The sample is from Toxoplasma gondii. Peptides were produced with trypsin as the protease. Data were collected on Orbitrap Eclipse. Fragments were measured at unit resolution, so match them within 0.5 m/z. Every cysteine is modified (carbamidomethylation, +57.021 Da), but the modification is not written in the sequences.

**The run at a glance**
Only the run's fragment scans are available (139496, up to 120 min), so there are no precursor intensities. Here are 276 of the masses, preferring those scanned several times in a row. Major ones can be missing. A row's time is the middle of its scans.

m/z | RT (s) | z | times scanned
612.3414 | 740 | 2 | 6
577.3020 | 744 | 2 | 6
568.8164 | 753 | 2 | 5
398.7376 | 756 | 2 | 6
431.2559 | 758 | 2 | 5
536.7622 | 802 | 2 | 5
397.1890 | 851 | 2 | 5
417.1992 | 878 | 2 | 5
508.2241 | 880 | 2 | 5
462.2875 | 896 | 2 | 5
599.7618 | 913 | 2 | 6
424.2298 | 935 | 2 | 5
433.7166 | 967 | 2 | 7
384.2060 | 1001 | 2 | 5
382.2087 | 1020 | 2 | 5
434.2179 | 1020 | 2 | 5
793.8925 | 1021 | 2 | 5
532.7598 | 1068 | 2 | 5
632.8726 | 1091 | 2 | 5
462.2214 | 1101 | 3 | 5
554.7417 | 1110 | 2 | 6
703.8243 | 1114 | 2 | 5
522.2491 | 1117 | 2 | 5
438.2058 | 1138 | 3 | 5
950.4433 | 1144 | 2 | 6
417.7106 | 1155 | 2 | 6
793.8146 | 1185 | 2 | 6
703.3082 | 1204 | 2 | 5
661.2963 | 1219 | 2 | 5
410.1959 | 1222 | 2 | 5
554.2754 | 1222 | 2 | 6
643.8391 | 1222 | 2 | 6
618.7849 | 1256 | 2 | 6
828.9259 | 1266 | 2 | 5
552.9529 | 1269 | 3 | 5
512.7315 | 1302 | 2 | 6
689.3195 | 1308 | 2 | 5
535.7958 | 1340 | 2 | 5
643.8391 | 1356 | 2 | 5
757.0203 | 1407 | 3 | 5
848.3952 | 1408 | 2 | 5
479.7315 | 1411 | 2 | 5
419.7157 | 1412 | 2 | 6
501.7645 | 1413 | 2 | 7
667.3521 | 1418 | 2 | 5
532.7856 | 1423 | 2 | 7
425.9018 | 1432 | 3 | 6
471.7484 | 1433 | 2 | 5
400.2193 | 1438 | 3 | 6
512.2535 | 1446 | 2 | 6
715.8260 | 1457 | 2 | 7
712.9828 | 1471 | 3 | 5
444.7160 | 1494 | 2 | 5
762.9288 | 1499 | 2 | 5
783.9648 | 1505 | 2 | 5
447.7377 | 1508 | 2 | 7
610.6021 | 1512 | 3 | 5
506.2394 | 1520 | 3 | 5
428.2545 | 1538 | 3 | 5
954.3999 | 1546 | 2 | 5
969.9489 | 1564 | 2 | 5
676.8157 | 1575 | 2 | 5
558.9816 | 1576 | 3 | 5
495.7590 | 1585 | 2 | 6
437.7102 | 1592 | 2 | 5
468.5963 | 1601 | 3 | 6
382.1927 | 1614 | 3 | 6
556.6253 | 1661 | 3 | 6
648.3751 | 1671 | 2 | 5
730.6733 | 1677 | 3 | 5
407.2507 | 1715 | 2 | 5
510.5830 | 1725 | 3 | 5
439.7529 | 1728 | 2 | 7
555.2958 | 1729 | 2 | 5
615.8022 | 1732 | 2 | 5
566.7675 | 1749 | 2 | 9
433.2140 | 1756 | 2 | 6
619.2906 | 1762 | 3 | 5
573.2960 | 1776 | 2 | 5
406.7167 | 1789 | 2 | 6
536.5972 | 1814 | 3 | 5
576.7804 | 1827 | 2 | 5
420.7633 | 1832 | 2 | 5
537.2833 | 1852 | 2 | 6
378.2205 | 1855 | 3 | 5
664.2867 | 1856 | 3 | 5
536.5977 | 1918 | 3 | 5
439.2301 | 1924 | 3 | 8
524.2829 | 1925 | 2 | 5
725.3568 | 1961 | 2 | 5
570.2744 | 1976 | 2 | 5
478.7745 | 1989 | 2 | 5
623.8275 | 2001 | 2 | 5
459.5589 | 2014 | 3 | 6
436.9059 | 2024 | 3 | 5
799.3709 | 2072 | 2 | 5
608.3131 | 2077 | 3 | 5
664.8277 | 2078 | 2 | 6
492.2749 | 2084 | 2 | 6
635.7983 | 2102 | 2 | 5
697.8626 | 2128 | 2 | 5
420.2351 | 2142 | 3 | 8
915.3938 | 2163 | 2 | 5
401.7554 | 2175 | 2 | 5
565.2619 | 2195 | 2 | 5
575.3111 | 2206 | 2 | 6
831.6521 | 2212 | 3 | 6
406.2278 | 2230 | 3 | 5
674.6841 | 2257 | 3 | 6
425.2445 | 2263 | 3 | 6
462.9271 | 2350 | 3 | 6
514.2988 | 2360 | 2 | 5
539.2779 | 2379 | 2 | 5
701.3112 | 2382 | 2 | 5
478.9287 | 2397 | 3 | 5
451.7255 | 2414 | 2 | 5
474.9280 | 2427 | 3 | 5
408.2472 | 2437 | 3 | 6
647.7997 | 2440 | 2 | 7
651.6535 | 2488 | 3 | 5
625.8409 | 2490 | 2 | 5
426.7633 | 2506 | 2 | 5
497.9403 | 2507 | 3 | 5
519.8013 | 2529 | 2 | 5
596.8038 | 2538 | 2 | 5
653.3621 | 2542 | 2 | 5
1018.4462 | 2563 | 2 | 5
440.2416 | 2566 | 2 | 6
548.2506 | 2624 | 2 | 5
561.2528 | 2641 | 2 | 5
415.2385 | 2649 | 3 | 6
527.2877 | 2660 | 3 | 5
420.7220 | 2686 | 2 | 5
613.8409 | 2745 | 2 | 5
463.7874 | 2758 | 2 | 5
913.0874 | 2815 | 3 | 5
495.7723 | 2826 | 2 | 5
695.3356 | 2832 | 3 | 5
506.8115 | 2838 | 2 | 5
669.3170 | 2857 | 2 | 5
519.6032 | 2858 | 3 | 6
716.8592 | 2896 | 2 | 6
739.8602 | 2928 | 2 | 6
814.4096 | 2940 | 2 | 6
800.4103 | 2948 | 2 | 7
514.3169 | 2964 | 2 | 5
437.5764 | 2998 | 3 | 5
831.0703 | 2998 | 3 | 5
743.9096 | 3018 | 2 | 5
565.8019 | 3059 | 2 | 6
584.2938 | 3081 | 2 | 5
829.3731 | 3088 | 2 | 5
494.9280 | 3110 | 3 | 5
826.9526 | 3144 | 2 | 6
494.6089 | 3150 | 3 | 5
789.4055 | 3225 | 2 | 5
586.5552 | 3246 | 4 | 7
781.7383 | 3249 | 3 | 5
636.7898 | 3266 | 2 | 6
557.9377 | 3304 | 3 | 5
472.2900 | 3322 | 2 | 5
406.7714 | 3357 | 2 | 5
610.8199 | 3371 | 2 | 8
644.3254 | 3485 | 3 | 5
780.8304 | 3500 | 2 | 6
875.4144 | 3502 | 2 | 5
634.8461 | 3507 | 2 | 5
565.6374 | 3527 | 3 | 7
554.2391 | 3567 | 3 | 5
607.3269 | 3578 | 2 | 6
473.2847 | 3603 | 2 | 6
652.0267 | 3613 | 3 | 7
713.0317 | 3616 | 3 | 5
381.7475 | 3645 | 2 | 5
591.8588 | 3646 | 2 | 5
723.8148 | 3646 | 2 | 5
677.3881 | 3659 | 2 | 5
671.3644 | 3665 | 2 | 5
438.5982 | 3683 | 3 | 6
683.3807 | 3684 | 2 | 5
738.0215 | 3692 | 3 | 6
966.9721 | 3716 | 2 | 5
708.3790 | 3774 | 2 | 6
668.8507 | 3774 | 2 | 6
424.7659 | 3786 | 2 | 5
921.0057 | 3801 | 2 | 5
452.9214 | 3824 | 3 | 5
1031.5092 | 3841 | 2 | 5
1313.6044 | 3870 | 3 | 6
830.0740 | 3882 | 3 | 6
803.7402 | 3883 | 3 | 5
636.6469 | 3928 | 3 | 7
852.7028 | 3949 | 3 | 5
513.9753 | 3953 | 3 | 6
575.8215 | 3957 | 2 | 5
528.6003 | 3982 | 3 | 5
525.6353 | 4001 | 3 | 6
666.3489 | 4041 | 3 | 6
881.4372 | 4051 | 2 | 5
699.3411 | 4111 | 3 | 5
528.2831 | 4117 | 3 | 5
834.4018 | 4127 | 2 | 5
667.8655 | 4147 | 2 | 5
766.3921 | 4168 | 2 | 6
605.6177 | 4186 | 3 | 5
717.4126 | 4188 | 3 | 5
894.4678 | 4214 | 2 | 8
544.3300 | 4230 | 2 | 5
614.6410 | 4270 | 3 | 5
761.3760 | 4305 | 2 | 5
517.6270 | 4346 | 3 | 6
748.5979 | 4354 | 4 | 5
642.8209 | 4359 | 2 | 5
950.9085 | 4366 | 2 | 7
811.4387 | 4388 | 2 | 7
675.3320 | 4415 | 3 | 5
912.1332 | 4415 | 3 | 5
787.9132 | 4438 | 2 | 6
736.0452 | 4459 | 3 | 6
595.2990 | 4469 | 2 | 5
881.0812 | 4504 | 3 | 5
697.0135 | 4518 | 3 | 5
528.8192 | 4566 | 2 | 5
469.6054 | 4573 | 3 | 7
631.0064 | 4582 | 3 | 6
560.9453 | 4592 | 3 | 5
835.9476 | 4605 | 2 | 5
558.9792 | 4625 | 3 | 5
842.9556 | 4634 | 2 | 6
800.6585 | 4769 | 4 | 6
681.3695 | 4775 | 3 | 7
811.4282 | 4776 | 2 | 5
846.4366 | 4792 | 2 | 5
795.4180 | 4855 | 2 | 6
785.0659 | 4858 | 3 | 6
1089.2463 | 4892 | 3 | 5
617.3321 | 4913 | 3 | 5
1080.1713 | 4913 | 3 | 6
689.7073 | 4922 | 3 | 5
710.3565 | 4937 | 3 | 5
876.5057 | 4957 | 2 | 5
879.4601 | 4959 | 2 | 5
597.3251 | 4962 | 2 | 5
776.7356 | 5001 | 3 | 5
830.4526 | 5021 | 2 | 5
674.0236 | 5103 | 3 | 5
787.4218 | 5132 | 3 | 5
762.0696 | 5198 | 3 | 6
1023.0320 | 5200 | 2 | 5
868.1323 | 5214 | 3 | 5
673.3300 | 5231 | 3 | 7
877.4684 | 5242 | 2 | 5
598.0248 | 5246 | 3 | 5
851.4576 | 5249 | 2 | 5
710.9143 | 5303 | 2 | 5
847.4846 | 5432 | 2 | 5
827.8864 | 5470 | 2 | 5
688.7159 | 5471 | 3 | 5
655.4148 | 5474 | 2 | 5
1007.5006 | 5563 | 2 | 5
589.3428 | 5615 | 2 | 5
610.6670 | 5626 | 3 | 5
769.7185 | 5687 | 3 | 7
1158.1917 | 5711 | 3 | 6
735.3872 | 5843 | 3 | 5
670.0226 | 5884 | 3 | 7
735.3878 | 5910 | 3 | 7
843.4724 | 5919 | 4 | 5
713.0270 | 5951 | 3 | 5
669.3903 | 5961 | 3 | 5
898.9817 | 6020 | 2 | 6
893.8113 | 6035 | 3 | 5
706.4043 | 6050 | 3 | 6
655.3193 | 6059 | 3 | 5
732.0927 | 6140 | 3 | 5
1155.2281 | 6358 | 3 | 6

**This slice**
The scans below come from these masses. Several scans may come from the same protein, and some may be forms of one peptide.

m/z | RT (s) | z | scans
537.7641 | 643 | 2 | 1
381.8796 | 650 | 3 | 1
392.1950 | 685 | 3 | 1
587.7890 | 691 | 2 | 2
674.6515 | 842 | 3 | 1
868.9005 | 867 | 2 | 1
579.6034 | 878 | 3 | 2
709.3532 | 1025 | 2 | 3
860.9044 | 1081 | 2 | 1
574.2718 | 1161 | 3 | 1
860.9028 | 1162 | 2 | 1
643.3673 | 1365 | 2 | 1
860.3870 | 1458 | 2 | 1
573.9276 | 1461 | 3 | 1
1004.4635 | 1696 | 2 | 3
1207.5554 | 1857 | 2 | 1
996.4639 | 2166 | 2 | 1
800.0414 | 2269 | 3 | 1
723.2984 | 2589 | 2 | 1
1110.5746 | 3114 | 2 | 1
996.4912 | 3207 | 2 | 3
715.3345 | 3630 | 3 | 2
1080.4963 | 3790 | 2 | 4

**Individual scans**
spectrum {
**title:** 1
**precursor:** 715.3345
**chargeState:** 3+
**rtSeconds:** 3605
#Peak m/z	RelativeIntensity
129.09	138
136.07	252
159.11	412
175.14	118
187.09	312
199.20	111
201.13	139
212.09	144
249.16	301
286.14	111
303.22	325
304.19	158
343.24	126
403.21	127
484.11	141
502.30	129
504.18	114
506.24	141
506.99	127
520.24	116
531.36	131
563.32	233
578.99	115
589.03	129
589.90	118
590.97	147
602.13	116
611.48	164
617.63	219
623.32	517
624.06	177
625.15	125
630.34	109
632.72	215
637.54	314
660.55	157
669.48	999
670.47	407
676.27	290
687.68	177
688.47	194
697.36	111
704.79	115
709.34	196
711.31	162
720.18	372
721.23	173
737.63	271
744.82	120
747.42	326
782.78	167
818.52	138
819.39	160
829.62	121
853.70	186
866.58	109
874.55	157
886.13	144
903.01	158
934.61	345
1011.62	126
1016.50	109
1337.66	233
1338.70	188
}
Ion assignments:
| m/z | ion |
|---|---|
| 563.32 | y5 |
| 676.27 | y6 |
| 747.42 | y7 |
| 818.52 | y8 |
| 1337.66 | y12 |
| 669.48 | y12^2 |
| 720.18 | y13^2 |
| 187.09 | b2 |
| 286.14 | b3 |
| 343.24 | b4 |
| 506.24 | b5 |
| 129.09 | y1-18 |
| 201.13 | y2-17 |
| 688.47 | b7-18 |
| 159.11 | a2 |
| 709.34 | prec-18^3 |
| 136.07 | imm Y |
| 1338.70 | y12+i |
Suggested sequence: SVVGYTVTPCDM(+15.99)AAIDETAK (0.98)
Protein: a variant or close relative of GAP45 (TGME49_223940, S8GEQ1)

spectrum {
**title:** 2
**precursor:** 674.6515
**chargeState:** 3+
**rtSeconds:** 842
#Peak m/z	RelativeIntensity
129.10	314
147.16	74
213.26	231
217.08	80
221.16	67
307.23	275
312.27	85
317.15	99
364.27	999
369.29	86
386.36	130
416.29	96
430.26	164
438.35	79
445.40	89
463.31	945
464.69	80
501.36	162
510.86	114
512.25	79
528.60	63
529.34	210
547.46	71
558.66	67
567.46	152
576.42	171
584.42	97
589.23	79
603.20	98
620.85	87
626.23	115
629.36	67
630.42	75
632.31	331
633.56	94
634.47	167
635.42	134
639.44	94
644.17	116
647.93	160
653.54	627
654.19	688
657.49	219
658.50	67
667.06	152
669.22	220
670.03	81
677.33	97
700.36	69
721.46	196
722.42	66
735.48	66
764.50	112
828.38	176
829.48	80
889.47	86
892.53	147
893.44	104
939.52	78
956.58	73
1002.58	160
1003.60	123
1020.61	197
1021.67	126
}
Ion assignments:
| m/z | ion |
|---|---|
| 764.50 | y6 |
| 892.53 | y7 |
| 1020.61 | y8 |
| 510.86 | y8^2 |
| 567.46 | y9^2 |
| 603.20 | y10^2 |
| 889.47 | b7 |
| 1002.58 | b8 |
| 463.31 | b11^3 |
| 386.36 | a3 |
| 445.40 | b7^2 or y11^3 |
| 893.44 | y7+i |
| 1003.60 | b8+i |
| 1021.67 | y8+i |
Suggested sequence: ERQM(+15.99)QEALKQEEM(+15.99)SPR (0.90)
Protein: GAP45 (TGME49_223940, S8GEQ1)

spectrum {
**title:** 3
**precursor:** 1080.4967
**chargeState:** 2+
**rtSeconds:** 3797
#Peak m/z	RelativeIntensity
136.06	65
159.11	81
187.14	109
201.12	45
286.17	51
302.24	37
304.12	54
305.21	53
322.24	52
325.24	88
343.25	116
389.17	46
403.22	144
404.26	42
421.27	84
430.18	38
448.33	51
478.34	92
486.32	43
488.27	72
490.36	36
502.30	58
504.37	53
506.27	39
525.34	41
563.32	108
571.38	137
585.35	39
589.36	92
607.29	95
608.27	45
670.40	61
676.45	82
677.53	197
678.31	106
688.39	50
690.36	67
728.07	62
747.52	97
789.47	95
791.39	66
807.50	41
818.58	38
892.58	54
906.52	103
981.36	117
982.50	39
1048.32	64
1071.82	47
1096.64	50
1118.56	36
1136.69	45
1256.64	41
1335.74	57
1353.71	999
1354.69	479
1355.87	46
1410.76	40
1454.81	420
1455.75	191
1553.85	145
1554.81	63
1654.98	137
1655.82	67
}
Ion assignments:
| m/z | ion |
|---|---|
| 448.33 | y4 |
| 563.32 | y5 |
| 676.45 | y6 |
| 981.36 | y9 |
| 1096.64 | y10 |
| 1256.64 | y11 |
| 1353.71 | y12 |
| 677.53 | y12^2 |
| 1454.81 | y13 |
| 728.07 | y13^2 |
| 1553.85 | y14 |
| 1654.98 | y15 |
| 187.14 | b2 |
| 286.17 | b3 |
| 343.25 | b4 |
| 506.27 | b5 |
| 607.29 | b6 |
| 807.50 | b8 |
| 201.12 | y2-17 |
| 302.24 | y3-17 |
| 430.18 | y4-18 |
| 1335.74 | y12-18 |
| 325.24 | b4-18 |
| 488.27 | b5-18 |
| 589.36 | b6-18 |
| 688.39 | b7-18 |
| 789.47 | b8-18 |
| 159.11 | a2 |
| 478.34 | a5 |
| 136.06 | imm Y |
| 608.27 | b6+i |
| 982.50 | y9+i |
| 1354.69 | y12+i |
| 1455.75 | y13+i |
| 1554.81 | y14+i |
| 1655.82 | y15+i |
Suggested sequence: SVVGYTVTPCDM(+15.99)ASIDETAK (0.99)
Protein: GAP45 (TGME49_223940, S8GEQ1)

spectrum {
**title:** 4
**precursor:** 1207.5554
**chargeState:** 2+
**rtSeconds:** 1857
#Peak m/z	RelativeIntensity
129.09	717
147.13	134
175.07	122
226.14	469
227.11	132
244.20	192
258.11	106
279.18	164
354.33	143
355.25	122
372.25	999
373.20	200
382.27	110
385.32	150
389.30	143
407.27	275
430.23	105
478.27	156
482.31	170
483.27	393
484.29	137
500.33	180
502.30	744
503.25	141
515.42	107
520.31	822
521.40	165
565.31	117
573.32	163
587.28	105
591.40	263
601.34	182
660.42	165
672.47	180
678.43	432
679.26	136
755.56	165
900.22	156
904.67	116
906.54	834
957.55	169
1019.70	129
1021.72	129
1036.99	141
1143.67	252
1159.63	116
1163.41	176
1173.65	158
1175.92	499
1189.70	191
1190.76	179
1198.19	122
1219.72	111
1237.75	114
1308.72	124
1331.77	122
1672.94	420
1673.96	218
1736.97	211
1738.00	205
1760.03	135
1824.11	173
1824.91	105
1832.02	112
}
Ion assignments:
| m/z | ion |
|---|---|
| 147.13 | y1 |
| 372.25 | y3 |
| 500.33 | y4 |
| 601.34 | y5 |
| 672.47 | y6 |
| 1021.72 | y9 |
| 1237.75 | y11 |
| 1308.72 | y12 |
| 1736.97 | y16 |
| 279.18 | b2 |
| 407.27 | b3 |
| 520.31 | b4 |
| 591.40 | b5 |
| 678.43 | b6 |
| 129.09 | y1-18 |
| 354.33 | y3-18 |
| 482.31 | y4-18 |
| 483.27 | y4-17 |
| 1219.72 | y11-18 |
| 389.30 | b3-18 |
| 502.30 | b4-18 |
| 573.32 | b5-18 |
| 660.42 | b6-18 |
| 1159.63 | b11-18 |
| 373.20 | y3+i |
| 484.29 | y4-17+i |
| 521.40 | b4+i |
| 679.26 | b6+i |
| 1738.00 | y16+i |
Suggested sequence: YDKLASPEDSASETTM(+15.99)ATQPQK (0.99)
Protein: GAP45 (TGME49_223940, S8GEQ1)

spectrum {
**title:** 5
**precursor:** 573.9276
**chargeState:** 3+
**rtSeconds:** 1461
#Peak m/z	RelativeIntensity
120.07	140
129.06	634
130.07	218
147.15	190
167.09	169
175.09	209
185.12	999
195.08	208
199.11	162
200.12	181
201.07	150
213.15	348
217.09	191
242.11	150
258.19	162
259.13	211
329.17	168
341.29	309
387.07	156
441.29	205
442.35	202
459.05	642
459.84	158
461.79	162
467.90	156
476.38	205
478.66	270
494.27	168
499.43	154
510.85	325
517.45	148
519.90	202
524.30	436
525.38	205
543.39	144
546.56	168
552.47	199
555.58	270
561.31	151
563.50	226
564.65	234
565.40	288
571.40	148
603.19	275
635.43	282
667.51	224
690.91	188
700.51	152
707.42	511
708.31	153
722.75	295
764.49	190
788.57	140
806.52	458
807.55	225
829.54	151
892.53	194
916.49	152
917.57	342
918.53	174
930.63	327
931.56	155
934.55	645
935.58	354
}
Relative to scan 2, the neutral mass is about 302.17 Da lighter. Shared peaks include scan 2's y7, y8^2 and y10^2.
Ion assignments:
| m/z | ion |
|---|---|
| 175.09 | y1 |
| 635.43 | y5 |
| 892.53 | y7 |
| 510.85 | y8^2 |
| 603.19 | y10^2 |
| 667.51 | y11^2 |
| 259.13 | b2 |
| 387.07 | b3 |
| 478.66 | b8^2 |
| 543.39 | b9^2 |
| 242.11 | b2-17 |
| 341.29 | y8^3 or y3-18 |
| 764.49 | y6 or b13-18^2 |
Suggested sequence: (-17.03)-QM(+15.99)QEALKQEEM(+15.99)SPR (0.99)
Protein: GAP45 (TGME49_223940, S8GEQ1)

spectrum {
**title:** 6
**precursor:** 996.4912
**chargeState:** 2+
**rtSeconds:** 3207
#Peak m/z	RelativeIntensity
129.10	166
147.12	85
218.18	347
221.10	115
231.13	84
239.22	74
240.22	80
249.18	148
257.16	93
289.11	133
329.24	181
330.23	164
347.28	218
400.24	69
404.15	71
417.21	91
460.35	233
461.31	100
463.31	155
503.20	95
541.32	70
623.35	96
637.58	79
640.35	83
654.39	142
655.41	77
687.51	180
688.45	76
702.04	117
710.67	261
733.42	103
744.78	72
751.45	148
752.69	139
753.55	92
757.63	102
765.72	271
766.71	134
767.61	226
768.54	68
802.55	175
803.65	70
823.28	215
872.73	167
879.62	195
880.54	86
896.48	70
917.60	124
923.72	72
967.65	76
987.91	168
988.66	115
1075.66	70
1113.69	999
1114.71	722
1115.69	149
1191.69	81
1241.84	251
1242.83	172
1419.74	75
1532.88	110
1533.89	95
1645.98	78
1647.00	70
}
Ion assignments:
| m/z | ion |
|---|---|
| 147.12 | y1 |
| 218.18 | y2 |
| 347.28 | y3 |
| 460.35 | y4 |
| 687.51 | y6 |
| 802.55 | y7 |
| 917.60 | y8 |
| 1113.69 | y10 |
| 1241.84 | y11 |
| 765.72 | y13^2 |
| 823.28 | y14^2 |
| 872.73 | y15^2 |
| 249.18 | b2 |
| 463.31 | b4 |
| 623.35 | b5 |
| 751.45 | b6 |
| 879.62 | b7 |
| 1075.66 | b9 |
| 1419.74 | b12 |
| 1532.88 | b13 |
| 1645.98 | b14 |
| 129.10 | y1-18 |
| 329.24 | y3-18 |
| 231.13 | b2-18 |
| 733.42 | b6-18 |
| 221.10 | a2 |
| 987.91 | prec-18^2 |
| 461.31 | y4+i |
| 688.45 | y6+i |
| 803.65 | y7+i |
| 880.54 | b7+i |
| 1114.71 | y10+i |
| 1242.83 | y11+i |
| 1533.89 | b13+i |
| 1647.00 | b14+i |
Suggested sequence: FTVDCQKPVDDNIIEAK (0.99)
Protein: Large ribosomal subunit protein eL22 (TGRH88_031200, A0A7J6K8Z6)

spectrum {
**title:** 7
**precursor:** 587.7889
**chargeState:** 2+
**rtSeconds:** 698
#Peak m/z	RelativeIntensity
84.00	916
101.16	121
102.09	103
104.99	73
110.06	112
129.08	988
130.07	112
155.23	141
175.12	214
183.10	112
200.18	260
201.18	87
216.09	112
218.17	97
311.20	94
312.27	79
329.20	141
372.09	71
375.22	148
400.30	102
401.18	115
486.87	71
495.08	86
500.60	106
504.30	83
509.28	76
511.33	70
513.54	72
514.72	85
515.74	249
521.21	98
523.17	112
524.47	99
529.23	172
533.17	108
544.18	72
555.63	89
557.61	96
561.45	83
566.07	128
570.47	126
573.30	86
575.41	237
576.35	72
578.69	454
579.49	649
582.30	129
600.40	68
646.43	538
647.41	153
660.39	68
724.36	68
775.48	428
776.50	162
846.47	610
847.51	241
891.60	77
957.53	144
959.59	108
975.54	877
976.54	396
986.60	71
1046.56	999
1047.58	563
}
Ion assignments:
| m/z | ion |
|---|---|
| 175.12 | y1 |
| 375.22 | y3 |
| 504.30 | y4 |
| 575.41 | y5 |
| 646.43 | y6 |
| 775.48 | y7 |
| 846.47 | y8 |
| 975.54 | y9 |
| 1046.56 | y10 |
| 200.18 | b2 |
| 329.20 | b3 |
| 400.30 | b4 |
| 529.23 | b5 |
| 600.40 | b6 |
| 957.53 | y9-18 |
| 183.10 | b2-17 |
| 311.20 | b3-18 |
| 511.33 | b5-18 |
| 582.30 | b6-18 |
| 101.16 | a1 |
| 578.69 | prec-18^2 |
| 576.35 | y5+i |
| 647.41 | y6+i |
| 776.50 | y7+i |
| 847.51 | y8+i |
| 976.54 | y9+i |
| 1047.58 | y10+i |
Suggested sequence: KAEAEAAEAER (0.99)
Protein: GAP45 (TGME49_223940, S8GEQ1)

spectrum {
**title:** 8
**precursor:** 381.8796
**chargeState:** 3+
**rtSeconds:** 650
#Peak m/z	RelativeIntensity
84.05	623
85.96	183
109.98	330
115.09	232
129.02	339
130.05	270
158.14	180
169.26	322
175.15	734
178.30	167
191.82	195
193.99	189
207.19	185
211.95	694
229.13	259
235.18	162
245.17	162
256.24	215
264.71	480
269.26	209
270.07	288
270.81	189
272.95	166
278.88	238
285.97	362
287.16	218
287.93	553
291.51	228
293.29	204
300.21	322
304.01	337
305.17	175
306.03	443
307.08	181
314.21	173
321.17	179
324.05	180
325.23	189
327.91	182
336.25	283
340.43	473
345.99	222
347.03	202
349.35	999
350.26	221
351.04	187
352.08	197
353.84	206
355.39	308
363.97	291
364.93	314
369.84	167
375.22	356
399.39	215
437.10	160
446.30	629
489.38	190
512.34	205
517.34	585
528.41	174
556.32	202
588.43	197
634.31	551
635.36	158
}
Ion assignments:
| m/z | ion |
|---|---|
| 175.15 | y1 |
| 375.22 | y3 |
| 446.30 | y4 |
| 517.34 | y5 |
| 588.43 | y6 |
| 556.32 | b5 |
| 278.88 | b5^2 |
| 314.21 | b6^2 |
| 158.14 | y1-17 |
Suggested sequence: RKAEAAAAAER (0.99)
Protein: GAP45 (TGME49_223940, S8GEQ1)

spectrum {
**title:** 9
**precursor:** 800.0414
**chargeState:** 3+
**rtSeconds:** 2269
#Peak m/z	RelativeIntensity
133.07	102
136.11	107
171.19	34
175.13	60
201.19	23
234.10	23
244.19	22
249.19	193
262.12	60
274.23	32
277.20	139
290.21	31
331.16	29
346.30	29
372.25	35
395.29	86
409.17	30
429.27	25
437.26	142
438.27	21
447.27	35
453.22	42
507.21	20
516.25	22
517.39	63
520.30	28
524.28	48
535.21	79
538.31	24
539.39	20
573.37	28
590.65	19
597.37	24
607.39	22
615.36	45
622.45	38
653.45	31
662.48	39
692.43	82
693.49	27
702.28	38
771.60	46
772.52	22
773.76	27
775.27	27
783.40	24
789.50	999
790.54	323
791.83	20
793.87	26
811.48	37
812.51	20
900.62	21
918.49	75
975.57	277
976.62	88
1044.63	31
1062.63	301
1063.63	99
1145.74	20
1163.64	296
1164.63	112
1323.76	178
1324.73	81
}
Ion assignments:
| m/z | ion |
|---|---|
| 372.25 | y3 |
| 520.30 | b4 |
| 775.27 | b7 |
| 1062.63 | b20^2 |
| 573.37 | b5-18 |
| 789.50 | b15-18^2 |
| 136.11 | imm Y |
Suggested sequence: YDKLASPEDSASETTMATQPQK (0.60)
Protein: GAP45 (TGME49_223940, S8GEQ1), if the peptide is right

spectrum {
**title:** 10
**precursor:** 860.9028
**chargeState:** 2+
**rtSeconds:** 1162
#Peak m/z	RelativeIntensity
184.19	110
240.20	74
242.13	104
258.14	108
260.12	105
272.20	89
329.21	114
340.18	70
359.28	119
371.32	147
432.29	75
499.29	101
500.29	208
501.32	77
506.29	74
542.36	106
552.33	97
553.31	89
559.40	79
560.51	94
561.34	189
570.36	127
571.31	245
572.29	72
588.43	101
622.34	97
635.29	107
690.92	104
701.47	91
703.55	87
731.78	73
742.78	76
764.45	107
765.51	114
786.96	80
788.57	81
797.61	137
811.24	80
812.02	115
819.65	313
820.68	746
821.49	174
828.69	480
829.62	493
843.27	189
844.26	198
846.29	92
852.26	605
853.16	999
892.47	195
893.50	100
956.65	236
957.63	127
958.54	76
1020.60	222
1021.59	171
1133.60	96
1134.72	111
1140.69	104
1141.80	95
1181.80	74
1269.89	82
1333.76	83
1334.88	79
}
Compared with scan 2, this peptide measures about 301.14 Da lighter. Shared peaks include scan 2's y6, y7 and y8. Shifted by that mass: that scan's b7 to 588.43 (b5 here), b8 to 701.47 (b6 here).
Ion assignments:
| m/z | ion |
|---|---|
| 272.20 | y2 |
| 359.28 | y3 |
| 506.29 | y4 |
| 635.29 | y5 |
| 764.45 | y6 |
| 892.47 | y7 |
| 1020.60 | y8 |
| 1133.60 | y9 |
| 1333.76 | y11 |
| 731.78 | y12^2 |
| 260.12 | b2 |
| 588.43 | b5 |
| 701.47 | b6 |
| 829.62 | b7 |
| 957.63 | b8 |
| 242.13 | b2-18 |
| 371.32 | b3-17 |
| 499.29 | b4-18 |
| 500.29 | b4-17 |
| 570.36 | b5-18 |
| 571.31 | b5-17 |
| 852.26 | prec-18^2 |
| 501.32 | b4-17+i |
| 572.29 | b5-17+i |
| 893.50 | y7+i |
| 958.54 | b8+i |
| 1021.59 | y8+i |
| 1334.88 | y11+i |
Suggested sequence: QMQEALKQEEM(+15.99)SPR (0.99)
Protein: GAP45 (TGME49_223940, S8GEQ1)

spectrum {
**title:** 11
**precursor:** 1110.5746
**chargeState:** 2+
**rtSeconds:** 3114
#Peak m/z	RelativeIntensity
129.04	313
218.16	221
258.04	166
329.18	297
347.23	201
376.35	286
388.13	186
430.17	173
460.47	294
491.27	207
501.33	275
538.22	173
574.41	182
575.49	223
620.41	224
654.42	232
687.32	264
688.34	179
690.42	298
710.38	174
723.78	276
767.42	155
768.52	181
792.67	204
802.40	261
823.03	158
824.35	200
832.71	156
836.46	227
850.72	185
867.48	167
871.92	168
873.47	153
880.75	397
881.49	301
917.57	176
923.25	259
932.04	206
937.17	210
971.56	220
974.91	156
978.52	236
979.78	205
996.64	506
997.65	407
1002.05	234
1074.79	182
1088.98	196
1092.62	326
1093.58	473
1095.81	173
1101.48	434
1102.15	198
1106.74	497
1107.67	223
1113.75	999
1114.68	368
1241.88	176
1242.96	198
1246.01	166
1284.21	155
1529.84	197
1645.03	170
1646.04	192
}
Ion assignments:
| m/z | ion |
|---|---|
| 218.16 | y2 |
| 460.47 | y4 |
| 687.32 | y6 |
| 802.40 | y7 |
| 917.57 | y8 |
| 1113.75 | y10 |
| 1241.88 | y11 |
| 1529.84 | y13 |
| 1645.03 | y14 |
| 823.03 | y14^2 |
| 923.25 | y16^2 |
| 996.64 | y17^2 |
| 575.49 | b5 |
| 690.42 | b6 |
| 978.52 | b8 |
| 1106.74 | b9 |
| 880.75 | b15^2 |
| 937.17 | b16^2 |
| 129.04 | y1-18 |
| 329.18 | y3-18 |
| 347.23 | y3 or a3 |
| 1101.48 | prec-18^2 |
| 1107.67 | b9+i |
| 1114.68 | y10+i |
| 1646.04 | y14+i |
Suggested sequence: VKFTVDCQKPVDDNIIEAK isolated at M+1 (0.99)
Protein: Large ribosomal subunit protein eL22 (TGRH88_031200, A0A7J6K8Z6)

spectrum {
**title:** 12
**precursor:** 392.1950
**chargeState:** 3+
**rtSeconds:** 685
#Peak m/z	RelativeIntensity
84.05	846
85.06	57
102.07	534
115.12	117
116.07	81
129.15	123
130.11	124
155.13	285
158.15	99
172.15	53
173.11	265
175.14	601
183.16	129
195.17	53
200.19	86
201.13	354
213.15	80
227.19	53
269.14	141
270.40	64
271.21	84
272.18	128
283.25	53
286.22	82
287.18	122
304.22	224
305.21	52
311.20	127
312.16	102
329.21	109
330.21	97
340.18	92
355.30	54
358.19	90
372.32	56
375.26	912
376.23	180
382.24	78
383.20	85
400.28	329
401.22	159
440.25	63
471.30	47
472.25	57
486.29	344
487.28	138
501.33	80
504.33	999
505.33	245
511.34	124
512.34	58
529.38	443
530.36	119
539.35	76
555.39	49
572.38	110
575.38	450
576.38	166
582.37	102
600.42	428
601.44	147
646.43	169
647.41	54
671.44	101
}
Same neutral mass as scan 7, at another charge and at about the same time. The peaks in common include scan 7's b4, b5, b6, y1, y3, y4, y5 and y6.
Ion assignments:
| m/z | ion |
|---|---|
| 175.14 | y1 |
| 304.22 | y2 |
| 375.26 | y3 |
| 504.33 | y4 |
| 575.38 | y5 |
| 646.43 | y6 |
| 200.19 | b2 |
| 329.21 | b3 |
| 400.28 | b4 |
| 529.38 | b5 |
| 600.42 | b6 |
| 671.44 | b7 |
| 158.15 | y1-17 |
| 286.22 | y2-18 |
| 287.18 | y2-17 |
| 486.29 | y4-18 |
| 183.16 | b2-17 |
| 382.24 | b4-18 |
| 511.34 | b5-18 |
| 582.37 | b6-18 |
| 172.15 | a2 |
| 372.32 | a4 |
| 376.23 | y3+i |
| 505.33 | y4+i |
| 530.36 | b5+i |
| 576.38 | y5+i |
| 601.44 | b6+i |
| 647.41 | y6+i |
Suggested sequence: KAEAEAAEAER (0.99)
Protein: GAP45 (TGME49_223940, S8GEQ1)

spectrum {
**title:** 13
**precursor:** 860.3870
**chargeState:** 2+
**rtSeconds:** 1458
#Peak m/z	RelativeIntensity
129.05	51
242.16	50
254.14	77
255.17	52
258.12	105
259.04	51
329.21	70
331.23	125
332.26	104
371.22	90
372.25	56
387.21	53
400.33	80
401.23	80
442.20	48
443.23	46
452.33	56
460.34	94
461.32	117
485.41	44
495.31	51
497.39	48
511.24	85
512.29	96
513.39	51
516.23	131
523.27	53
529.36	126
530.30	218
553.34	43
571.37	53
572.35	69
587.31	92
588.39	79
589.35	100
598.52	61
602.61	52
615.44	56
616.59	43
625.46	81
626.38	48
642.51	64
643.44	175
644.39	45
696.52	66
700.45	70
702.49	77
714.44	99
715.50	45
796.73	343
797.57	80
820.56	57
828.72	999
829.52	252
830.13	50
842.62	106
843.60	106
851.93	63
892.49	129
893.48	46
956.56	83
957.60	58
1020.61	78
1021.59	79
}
Relative to scan 2, this peptide measures about 302.17 Da lighter. The peaks in common include that scan's y7 and y8. Moved by the same mass: scan 2's b7 to 587.31 (b5 here), b8 to 700.45 (b6 here).
Ion assignments:
| m/z | ion |
|---|---|
| 892.49 | y7 |
| 1020.61 | y8 |
| 387.21 | b3 |
| 516.23 | b4 |
| 587.31 | b5 |
| 700.45 | b6 |
| 828.72 | b7 |
| 956.56 | b8 |
| 242.16 | b2-17 |
| 893.48 | y7+i |
| 957.60 | b8+i |
Suggested sequence: (-17.03)-QM(+15.99)QEALKQEEM(+15.99)SPR (0.99)
Protein: GAP45 (TGME49_223940, S8GEQ1)

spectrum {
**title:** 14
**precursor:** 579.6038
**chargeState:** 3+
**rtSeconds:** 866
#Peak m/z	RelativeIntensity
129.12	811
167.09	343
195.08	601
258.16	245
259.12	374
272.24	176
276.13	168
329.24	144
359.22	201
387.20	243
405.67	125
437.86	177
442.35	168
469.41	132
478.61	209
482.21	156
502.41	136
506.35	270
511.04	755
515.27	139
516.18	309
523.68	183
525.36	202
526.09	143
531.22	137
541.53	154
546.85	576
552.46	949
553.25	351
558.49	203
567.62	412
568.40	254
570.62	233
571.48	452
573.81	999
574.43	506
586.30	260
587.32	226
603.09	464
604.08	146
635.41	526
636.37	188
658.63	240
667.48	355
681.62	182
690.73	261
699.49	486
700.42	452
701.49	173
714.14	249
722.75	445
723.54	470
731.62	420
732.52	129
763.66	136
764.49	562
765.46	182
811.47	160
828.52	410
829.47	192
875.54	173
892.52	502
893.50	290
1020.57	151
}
Against scan 10, the neutral mass is about 16.00 Da heavier. Shared peaks include scan 10's y2, y3, y4, y5, y6, y7, y8 and y12^2. Moved by the same mass: that scan's b2 to 276.13.
Ion assignments:
| m/z | ion |
|---|---|
| 272.24 | y2 |
| 359.22 | y3 |
| 506.35 | y4 |
| 635.41 | y5 |
| 764.49 | y6 |
| 892.52 | y7 |
| 1020.57 | y8 |
| 511.04 | y8^2 |
| 567.62 | y9^2 |
| 603.09 | y10^2 |
| 667.48 | y11^2 |
| 731.62 | y12^2 |
| 276.13 | b2 |
| 258.16 | b2-18 |
| 387.20 | b3-17 |
| 515.27 | b4-18 |
| 586.30 | b5-18 |
| 573.81 | prec-18^3 |
| 636.37 | y5+i |
| 765.46 | y6+i |
| 893.50 | y7+i |
Suggested sequence: QM(+15.99)QEALKQEEM(+15.99)SPR (0.99)
Protein: GAP45 (TGME49_223940, S8GEQ1)

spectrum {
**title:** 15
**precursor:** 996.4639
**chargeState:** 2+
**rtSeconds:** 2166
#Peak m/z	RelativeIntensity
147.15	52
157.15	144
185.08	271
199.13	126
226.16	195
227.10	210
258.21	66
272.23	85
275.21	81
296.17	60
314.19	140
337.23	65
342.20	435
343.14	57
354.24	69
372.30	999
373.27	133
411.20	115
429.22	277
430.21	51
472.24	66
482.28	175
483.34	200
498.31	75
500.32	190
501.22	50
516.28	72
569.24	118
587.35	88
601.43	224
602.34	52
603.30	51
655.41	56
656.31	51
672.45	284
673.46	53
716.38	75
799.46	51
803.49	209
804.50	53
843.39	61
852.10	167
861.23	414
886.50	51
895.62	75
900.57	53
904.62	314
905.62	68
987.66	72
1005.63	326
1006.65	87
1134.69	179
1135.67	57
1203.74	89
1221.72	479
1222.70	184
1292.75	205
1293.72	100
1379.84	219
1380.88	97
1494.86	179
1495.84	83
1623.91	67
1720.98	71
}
Relative to scan 4, the neutral mass is about 422.18 Da lighter. Shared peaks include scan 4's y1, y3, y4, y5 and y6.
Ion assignments:
| m/z | ion |
|---|---|
| 147.15 | y1 |
| 275.21 | y2 |
| 372.30 | y3 |
| 500.32 | y4 |
| 601.43 | y5 |
| 672.45 | y6 |
| 803.49 | y7 |
| 1005.63 | y9 |
| 1134.69 | y10 |
| 1221.72 | y11 |
| 1292.75 | y12 |
| 1379.84 | y13 |
| 1494.86 | y14 |
| 1623.91 | y15 |
| 1720.98 | y16 |
| 861.23 | y16^2 |
| 272.23 | b3 |
| 498.31 | b5 |
| 258.21 | y2-17 |
| 354.24 | y3-18 |
| 483.34 | y4-17 |
| 655.41 | y6-17 |
| 886.50 | y8-18 |
| 1203.74 | y11-18 |
| 852.10 | y16-18^2 |
| 895.62 | y17-18^2 |
| 157.15 | a2 |
| 904.62 | y8 or y17^2 |
| 373.27 | y3+i |
| 501.22 | y4+i |
| 602.34 | y5+i |
| 673.46 | y6+i |
| 804.50 | y7+i |
| 1006.65 | y9+i |
| 1135.67 | y10+i |
| 1222.70 | y11+i |
| 1293.72 | y12+i |
| 1380.88 | y13+i |
| 1495.84 | y14+i |
Suggested sequence: LASPEDSASETTMATQPQK (0.99)
Protein: GAP45 (TGME49_223940, S8GEQ1)

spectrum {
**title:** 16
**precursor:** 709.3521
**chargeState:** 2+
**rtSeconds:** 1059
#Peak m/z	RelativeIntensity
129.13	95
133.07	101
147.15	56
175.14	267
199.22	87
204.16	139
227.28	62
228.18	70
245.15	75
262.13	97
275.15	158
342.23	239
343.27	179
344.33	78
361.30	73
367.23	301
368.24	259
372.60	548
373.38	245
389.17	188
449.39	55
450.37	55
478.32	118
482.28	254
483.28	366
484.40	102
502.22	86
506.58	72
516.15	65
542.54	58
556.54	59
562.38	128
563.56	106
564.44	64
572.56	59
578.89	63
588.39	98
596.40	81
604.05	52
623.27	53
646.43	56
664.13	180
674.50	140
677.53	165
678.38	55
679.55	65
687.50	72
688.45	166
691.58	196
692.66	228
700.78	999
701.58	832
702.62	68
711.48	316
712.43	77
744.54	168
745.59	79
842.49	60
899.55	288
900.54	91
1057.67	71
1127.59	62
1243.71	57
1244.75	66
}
Ion assignments:
| m/z | ion |
|---|---|
| 175.14 | y1 |
| 262.13 | y2 |
| 361.30 | y3 |
| 588.39 | y5 |
| 744.54 | y6 |
| 372.60 | y6^2 |
| 572.56 | y10^2 |
| 275.15 | b2 |
| 389.17 | b3 |
| 502.22 | b4 |
| 1057.67 | b9 |
| 578.89 | b10^2 |
| 1243.71 | b11 |
| 245.15 | y2-17 |
| 842.49 | y7-17 |
| 899.55 | y8-17 |
| 133.07 | a1 |
| 700.78 | prec-18^2 |
| 745.59 | y6+i |
| 900.54 | y8-17+i |
Suggested sequence: CNNLGDRVQVSR (0.99)
Protein: Large ribosomal subunit protein eL22 (TGRH88_031200, A0A7J6K8Z6)

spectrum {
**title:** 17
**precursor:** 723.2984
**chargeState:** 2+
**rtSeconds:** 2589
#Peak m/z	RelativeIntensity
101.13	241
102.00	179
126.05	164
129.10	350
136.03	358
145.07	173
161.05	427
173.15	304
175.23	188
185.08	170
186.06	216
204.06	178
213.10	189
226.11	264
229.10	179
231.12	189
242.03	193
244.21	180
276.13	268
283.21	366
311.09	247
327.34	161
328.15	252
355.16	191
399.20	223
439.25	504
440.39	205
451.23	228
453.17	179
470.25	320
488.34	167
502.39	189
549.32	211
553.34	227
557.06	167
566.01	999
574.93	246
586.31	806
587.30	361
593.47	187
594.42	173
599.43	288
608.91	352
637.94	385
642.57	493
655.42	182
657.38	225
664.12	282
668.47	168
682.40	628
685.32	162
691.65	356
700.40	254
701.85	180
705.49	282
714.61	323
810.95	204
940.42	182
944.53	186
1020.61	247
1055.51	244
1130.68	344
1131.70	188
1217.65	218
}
Ion assignments:
| m/z | ion |
|---|---|
| 161.05 | y2 |
| 311.09 | b2 |
| 439.25 | b3 |
| 586.31 | b4 |
| 940.42 | b7 |
| 1055.51 | b8 |
| 244.21 | y3-18 |
| 283.21 | a2 |
| 655.42 | a5 |
| 714.61 | prec-18^2 |
| 440.39 | b3+i |
| 587.30 | b4+i |
Suggested sequence: YFQM(+15.99)PQEDETAA (0.99)
Protein: Large ribosomal subunit protein eL22 (TGRH88_031200, A0A7J6K8Z6)

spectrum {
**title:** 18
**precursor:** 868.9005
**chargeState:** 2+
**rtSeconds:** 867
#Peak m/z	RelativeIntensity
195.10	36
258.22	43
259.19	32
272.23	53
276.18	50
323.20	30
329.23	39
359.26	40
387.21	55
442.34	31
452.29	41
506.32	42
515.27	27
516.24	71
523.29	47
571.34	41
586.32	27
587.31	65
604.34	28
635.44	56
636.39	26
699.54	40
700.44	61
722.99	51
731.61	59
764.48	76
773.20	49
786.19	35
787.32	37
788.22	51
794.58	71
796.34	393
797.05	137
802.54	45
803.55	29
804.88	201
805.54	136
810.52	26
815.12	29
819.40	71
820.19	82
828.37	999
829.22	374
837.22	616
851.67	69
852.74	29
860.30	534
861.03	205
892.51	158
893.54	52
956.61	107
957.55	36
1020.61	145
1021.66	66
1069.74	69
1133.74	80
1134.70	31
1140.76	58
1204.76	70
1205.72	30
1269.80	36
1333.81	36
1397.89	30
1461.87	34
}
The same neutral mass as scan 14, in a different charge state and at about the same time. Shared peaks include that scan's y2, y3, y4, y5, y6, y7, y8 and y12^2.
Ion assignments:
| m/z | ion |
|---|---|
| 272.23 | y2 |
| 359.26 | y3 |
| 506.32 | y4 |
| 635.44 | y5 |
| 764.48 | y6 |
| 892.51 | y7 |
| 1020.61 | y8 |
| 1133.74 | y9 |
| 1204.76 | y10 |
| 1333.81 | y11 |
| 1461.87 | y12 |
| 731.61 | y12^2 |
| 804.88 | y13^2 |
| 276.18 | b2 |
| 604.34 | b5 |
| 258.22 | b2-18 |
| 387.21 | b3-17 |
| 515.27 | b4-18 |
| 516.24 | b4-17 |
| 586.32 | b5-18 |
| 587.31 | b5-17 |
| 699.54 | b6-18 |
| 700.44 | b6-17 |
| 956.61 | b8-17 |
| 860.30 | prec-18^2 |
| 636.39 | y5+i |
| 893.54 | y7+i |
| 957.55 | b8-17+i |
| 1021.66 | y8+i |
| 1134.70 | y9+i |
| 1205.72 | y10+i |
Suggested sequence: QM(+15.99)QEALKQEEM(+15.99)SPR (0.99)
Protein: GAP45 (TGME49_223940, S8GEQ1)

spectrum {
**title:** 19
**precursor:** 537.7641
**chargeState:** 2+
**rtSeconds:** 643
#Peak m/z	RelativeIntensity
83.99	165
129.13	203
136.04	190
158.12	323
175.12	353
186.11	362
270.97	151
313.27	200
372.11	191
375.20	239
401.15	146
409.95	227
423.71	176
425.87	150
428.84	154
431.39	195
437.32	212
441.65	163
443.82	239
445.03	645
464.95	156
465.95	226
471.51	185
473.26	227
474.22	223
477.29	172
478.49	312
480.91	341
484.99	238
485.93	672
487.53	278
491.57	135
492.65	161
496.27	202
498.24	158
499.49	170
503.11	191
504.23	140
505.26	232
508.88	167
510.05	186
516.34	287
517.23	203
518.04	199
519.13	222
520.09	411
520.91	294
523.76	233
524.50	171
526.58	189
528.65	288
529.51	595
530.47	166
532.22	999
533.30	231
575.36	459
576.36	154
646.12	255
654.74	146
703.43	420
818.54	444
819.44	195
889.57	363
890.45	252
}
Ion assignments:
| m/z | ion |
|---|---|
| 175.12 | y1 |
| 375.20 | y3 |
| 575.36 | y5 |
| 703.43 | y6 |
| 818.54 | y7 |
| 409.95 | y7^2 |
| 889.57 | y8 |
| 480.91 | y9^2 |
| 186.11 | b2 |
| 372.11 | b4 |
| 158.12 | a2 |
| 576.36 | y5+i |
| 819.44 | y7+i |
| 890.45 | y8+i |
Suggested sequence: NAADKAEAER (0.99)
Protein: GAP45 (TGME49_223940, S8GEQ1)

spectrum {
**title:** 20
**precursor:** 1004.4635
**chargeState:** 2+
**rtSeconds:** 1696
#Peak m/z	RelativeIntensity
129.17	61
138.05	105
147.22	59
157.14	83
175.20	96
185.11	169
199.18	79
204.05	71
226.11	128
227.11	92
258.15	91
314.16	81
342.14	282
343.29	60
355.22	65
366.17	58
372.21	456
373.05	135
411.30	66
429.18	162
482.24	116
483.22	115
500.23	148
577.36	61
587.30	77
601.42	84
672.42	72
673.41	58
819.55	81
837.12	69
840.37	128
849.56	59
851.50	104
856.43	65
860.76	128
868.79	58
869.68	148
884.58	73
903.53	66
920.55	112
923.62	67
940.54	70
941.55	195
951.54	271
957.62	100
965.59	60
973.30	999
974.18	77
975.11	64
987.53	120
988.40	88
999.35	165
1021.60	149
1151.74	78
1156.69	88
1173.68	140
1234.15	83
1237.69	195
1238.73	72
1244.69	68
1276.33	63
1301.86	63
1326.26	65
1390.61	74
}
Compared with scan 15, the neutral mass is about 16.00 Da heavier. The peaks in common include that scan's y1, y3, y4 and y5. Moved by the same mass: that scan's y7 to 819.55, y9 to 1021.60, y11 to 1237.69.
Ion assignments:
| m/z | ion |
|---|---|
| 147.22 | y1 |
| 372.21 | y3 |
| 500.23 | y4 |
| 601.42 | y5 |
| 819.55 | y7 |
| 920.55 | y8 |
| 1021.60 | y9 |
| 1237.69 | y11 |
| 185.11 | b2 |
| 987.53 | b10 |
| 129.17 | y1-18 |
| 258.15 | y2-17 |
| 355.22 | y3-17 |
| 840.37 | b9-18 |
| 1390.61 | b14-17 |
| 157.14 | a2 |
| 373.05 | y3+i |
| 988.40 | b10+i |
| 1238.73 | y11+i |
Suggested sequence: LASPEDSASETTM(+15.99)ATQPQK (0.99)
Protein: GAP45 (TGME49_223940, S8GEQ1)

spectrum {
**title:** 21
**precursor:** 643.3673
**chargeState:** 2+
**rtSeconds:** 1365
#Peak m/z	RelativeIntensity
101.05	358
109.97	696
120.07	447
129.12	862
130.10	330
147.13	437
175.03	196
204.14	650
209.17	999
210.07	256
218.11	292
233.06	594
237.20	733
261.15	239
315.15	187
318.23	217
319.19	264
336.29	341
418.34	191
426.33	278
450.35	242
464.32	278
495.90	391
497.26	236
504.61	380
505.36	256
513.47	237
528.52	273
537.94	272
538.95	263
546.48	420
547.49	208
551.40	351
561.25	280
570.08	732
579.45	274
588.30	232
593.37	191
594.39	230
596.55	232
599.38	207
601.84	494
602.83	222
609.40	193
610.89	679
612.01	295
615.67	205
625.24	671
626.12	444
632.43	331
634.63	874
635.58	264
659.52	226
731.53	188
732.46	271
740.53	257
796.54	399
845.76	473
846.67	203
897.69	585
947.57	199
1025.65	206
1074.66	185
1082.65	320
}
Ion assignments:
| m/z | ion |
|---|---|
| 147.13 | y1 |
| 204.14 | y2 |
| 319.19 | y3 |
| 418.34 | y4 |
| 546.48 | y5 |
| 659.52 | y6 |
| 796.54 | y7 |
| 897.69 | y8 |
| 1025.65 | y9 |
| 513.47 | y9^2 |
| 570.08 | y10^2 |
| 261.15 | b2 |
| 740.53 | b6 |
| 1082.65 | b9 |
| 129.12 | y1-18 |
| 609.40 | b5-18 |
| 233.06 | a2 |
| 634.63 | prec-18^2 |
| 109.97 | imm H |
Suggested sequence: FLQTHIKVDGK (0.99)
Protein: Large ribosomal subunit protein eL22 (TGRH88_031200, A0A7J6K8Z6)

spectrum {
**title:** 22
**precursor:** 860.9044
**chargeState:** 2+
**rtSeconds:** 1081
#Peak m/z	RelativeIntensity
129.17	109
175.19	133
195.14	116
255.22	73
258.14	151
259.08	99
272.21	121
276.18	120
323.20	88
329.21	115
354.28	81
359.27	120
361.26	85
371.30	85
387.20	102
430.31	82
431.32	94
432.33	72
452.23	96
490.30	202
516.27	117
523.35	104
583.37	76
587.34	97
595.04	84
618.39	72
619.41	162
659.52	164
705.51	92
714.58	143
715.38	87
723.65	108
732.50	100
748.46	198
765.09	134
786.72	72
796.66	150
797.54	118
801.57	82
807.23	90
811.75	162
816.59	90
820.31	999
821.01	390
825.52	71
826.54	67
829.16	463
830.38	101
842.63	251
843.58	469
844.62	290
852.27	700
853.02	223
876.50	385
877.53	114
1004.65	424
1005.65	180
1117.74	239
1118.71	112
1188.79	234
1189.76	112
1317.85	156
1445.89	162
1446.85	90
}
Against scan 18, this peptide measures about 15.99 Da lighter. Shared peaks include that scan's b2, y2 and y3. Shifted by that mass: that scan's y4 to 490.30, y5 to 619.41, y6 to 748.46, y7 to 876.50, y8 to 1004.65.
Ion assignments:
| m/z | ion |
|---|---|
| 175.19 | y1 |
| 272.21 | y2 |
| 359.27 | y3 |
| 490.30 | y4 |
| 619.41 | y5 |
| 748.46 | y6 |
| 876.50 | y7 |
| 1004.65 | y8 |
| 1117.74 | y9 |
| 1188.79 | y10 |
| 595.04 | y10^2 |
| 1317.85 | y11 |
| 659.52 | y11^2 |
| 1445.89 | y12 |
| 723.65 | y12^2 |
| 276.18 | b2 |
| 255.22 | y2-17 |
| 258.14 | b2-18 |
| 387.20 | b3-17 |
| 516.27 | b4-17 |
| 587.34 | b5-17 |
| 852.27 | prec-18^2 |
| 877.53 | y7+i |
| 1005.65 | y8+i |
| 1118.71 | y9+i |
| 1189.76 | y10+i |
| 1446.85 | y12+i |
Suggested sequence: QM(+15.99)QEALKQEEMSPR (0.99)
Protein: GAP45 (TGME49_223940, S8GEQ1)

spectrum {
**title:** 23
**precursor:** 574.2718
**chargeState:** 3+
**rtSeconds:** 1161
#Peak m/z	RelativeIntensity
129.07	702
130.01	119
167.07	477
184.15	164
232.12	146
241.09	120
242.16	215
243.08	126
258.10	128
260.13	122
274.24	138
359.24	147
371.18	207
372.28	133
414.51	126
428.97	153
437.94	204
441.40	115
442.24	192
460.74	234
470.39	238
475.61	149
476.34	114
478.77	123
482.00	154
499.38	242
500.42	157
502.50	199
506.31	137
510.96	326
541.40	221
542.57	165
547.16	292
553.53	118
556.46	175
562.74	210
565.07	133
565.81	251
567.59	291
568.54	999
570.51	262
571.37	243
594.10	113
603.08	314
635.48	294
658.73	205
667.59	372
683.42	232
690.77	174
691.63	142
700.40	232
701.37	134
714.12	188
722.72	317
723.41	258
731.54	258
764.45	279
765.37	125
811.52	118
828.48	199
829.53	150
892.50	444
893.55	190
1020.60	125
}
Same neutral mass as scan 10, at another charge and at about the same time. Recurring here: scan 10's b2, y3, y4, y5, y6, y7, y8 and y12^2.
Ion assignments:
| m/z | ion |
|---|---|
| 359.24 | y3 |
| 506.31 | y4 |
| 635.48 | y5 |
| 764.45 | y6 |
| 892.50 | y7 |
| 1020.60 | y8 |
| 510.96 | y8^2 |
| 567.59 | y9^2 |
| 603.08 | y10^2 |
| 667.59 | y11^2 |
| 731.54 | y12^2 |
| 260.13 | b2 |
| 242.16 | b2-18 |
| 499.38 | b4-18 |
| 683.42 | b6-18 |
| 232.12 | a2 |
| 568.54 | prec-18^3 |
| 765.37 | y6+i |
| 893.55 | y7+i |
Suggested sequence: QMQEALKQEEM(+15.99)SPR (0.99)
Protein: GAP45 (TGME49_223940, S8GEQ1)

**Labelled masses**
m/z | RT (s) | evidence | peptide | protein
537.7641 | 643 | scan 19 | NAADKAEAER | GAP45 (S8GEQ1)
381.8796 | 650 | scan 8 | RKAEAAAAAER | GAP45 (S8GEQ1)
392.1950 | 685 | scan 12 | KAEAEAAEAER | GAP45 (S8GEQ1)
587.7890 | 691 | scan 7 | KAEAEAAEAER | GAP45 (S8GEQ1)
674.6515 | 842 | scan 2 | ERQM(+15.99)QEALKQEEM(+15.99)SPR | GAP45 (S8GEQ1)
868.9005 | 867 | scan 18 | QM(+15.99)QEALKQEEM(+15.99)SPR | GAP45 (S8GEQ1)
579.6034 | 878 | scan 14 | QM(+15.99)QEALKQEEM(+15.99)SPR | GAP45 (S8GEQ1)
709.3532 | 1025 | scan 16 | CNNLGDRVQVSR | Large ribosomal subunit protein eL22 (A0A7J6K8Z6)
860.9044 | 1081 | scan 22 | QM(+15.99)QEALKQEEMSPR | GAP45 (S8GEQ1)
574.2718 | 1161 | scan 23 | QMQEALKQEEM(+15.99)SPR | GAP45 (S8GEQ1)
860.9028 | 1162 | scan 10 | QMQEALKQEEM(+15.99)SPR | GAP45 (S8GEQ1)
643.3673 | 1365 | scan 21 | FLQTHIKVDGK | Large ribosomal subunit protein eL22 (A0A7J6K8Z6)
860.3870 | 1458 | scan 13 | (-17.03)-QM(+15.99)QEALKQEEM(+15.99)SPR | GAP45 (S8GEQ1)
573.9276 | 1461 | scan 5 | (-17.03)-QM(+15.99)QEALKQEEM(+15.99)SPR | GAP45 (S8GEQ1)
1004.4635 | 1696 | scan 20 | LASPEDSASETTM(+15.99)ATQPQK | GAP45 (S8GEQ1)
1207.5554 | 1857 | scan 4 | YDKLASPEDSASETTM(+15.99)ATQPQK | GAP45 (S8GEQ1)
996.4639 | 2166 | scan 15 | LASPEDSASETTMATQPQK | GAP45 (S8GEQ1)
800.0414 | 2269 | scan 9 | YDKLASPEDSASETTMATQPQK (uncertain) | GAP45 (S8GEQ1), if the peptide is right
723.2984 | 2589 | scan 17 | YFQM(+15.99)PQEDETAA | Large ribosomal subunit protein eL22 (A0A7J6K8Z6)
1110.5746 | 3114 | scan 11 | VKFTVDCQKPVDDNIIEAK isolated at M+1 | Large ribosomal subunit protein eL22 (A0A7J6K8Z6)
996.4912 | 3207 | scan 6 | FTVDCQKPVDDNIIEAK | Large ribosomal subunit protein eL22 (A0A7J6K8Z6)
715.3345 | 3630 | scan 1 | SVVGYTVTPCDM(+15.99)AAIDETAK | a variant or close relative of GAP45 (S8GEQ1)
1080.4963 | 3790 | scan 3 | SVVGYTVTPCDM(+15.99)ASIDETAK | GAP45 (S8GEQ1)

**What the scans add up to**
- Scans 1, 2, 3, 4, 5, 7, 8, 10, 12, 13, 14, 15, 18, 19, 20, 22 and 23: 9 peptides of GAP45 (TGME49_223940, S8GEQ1) or of its close relatives. Scan 9 may belong here too.
- Scans 6, 11, 16, 17 and 21: 5 peptides of Large ribosomal subunit protein eL22 (TGRH88_031200, A0A7J6K8Z6). These scans cover residues 28-46, 51-73 and 122-133 of its 133 residues.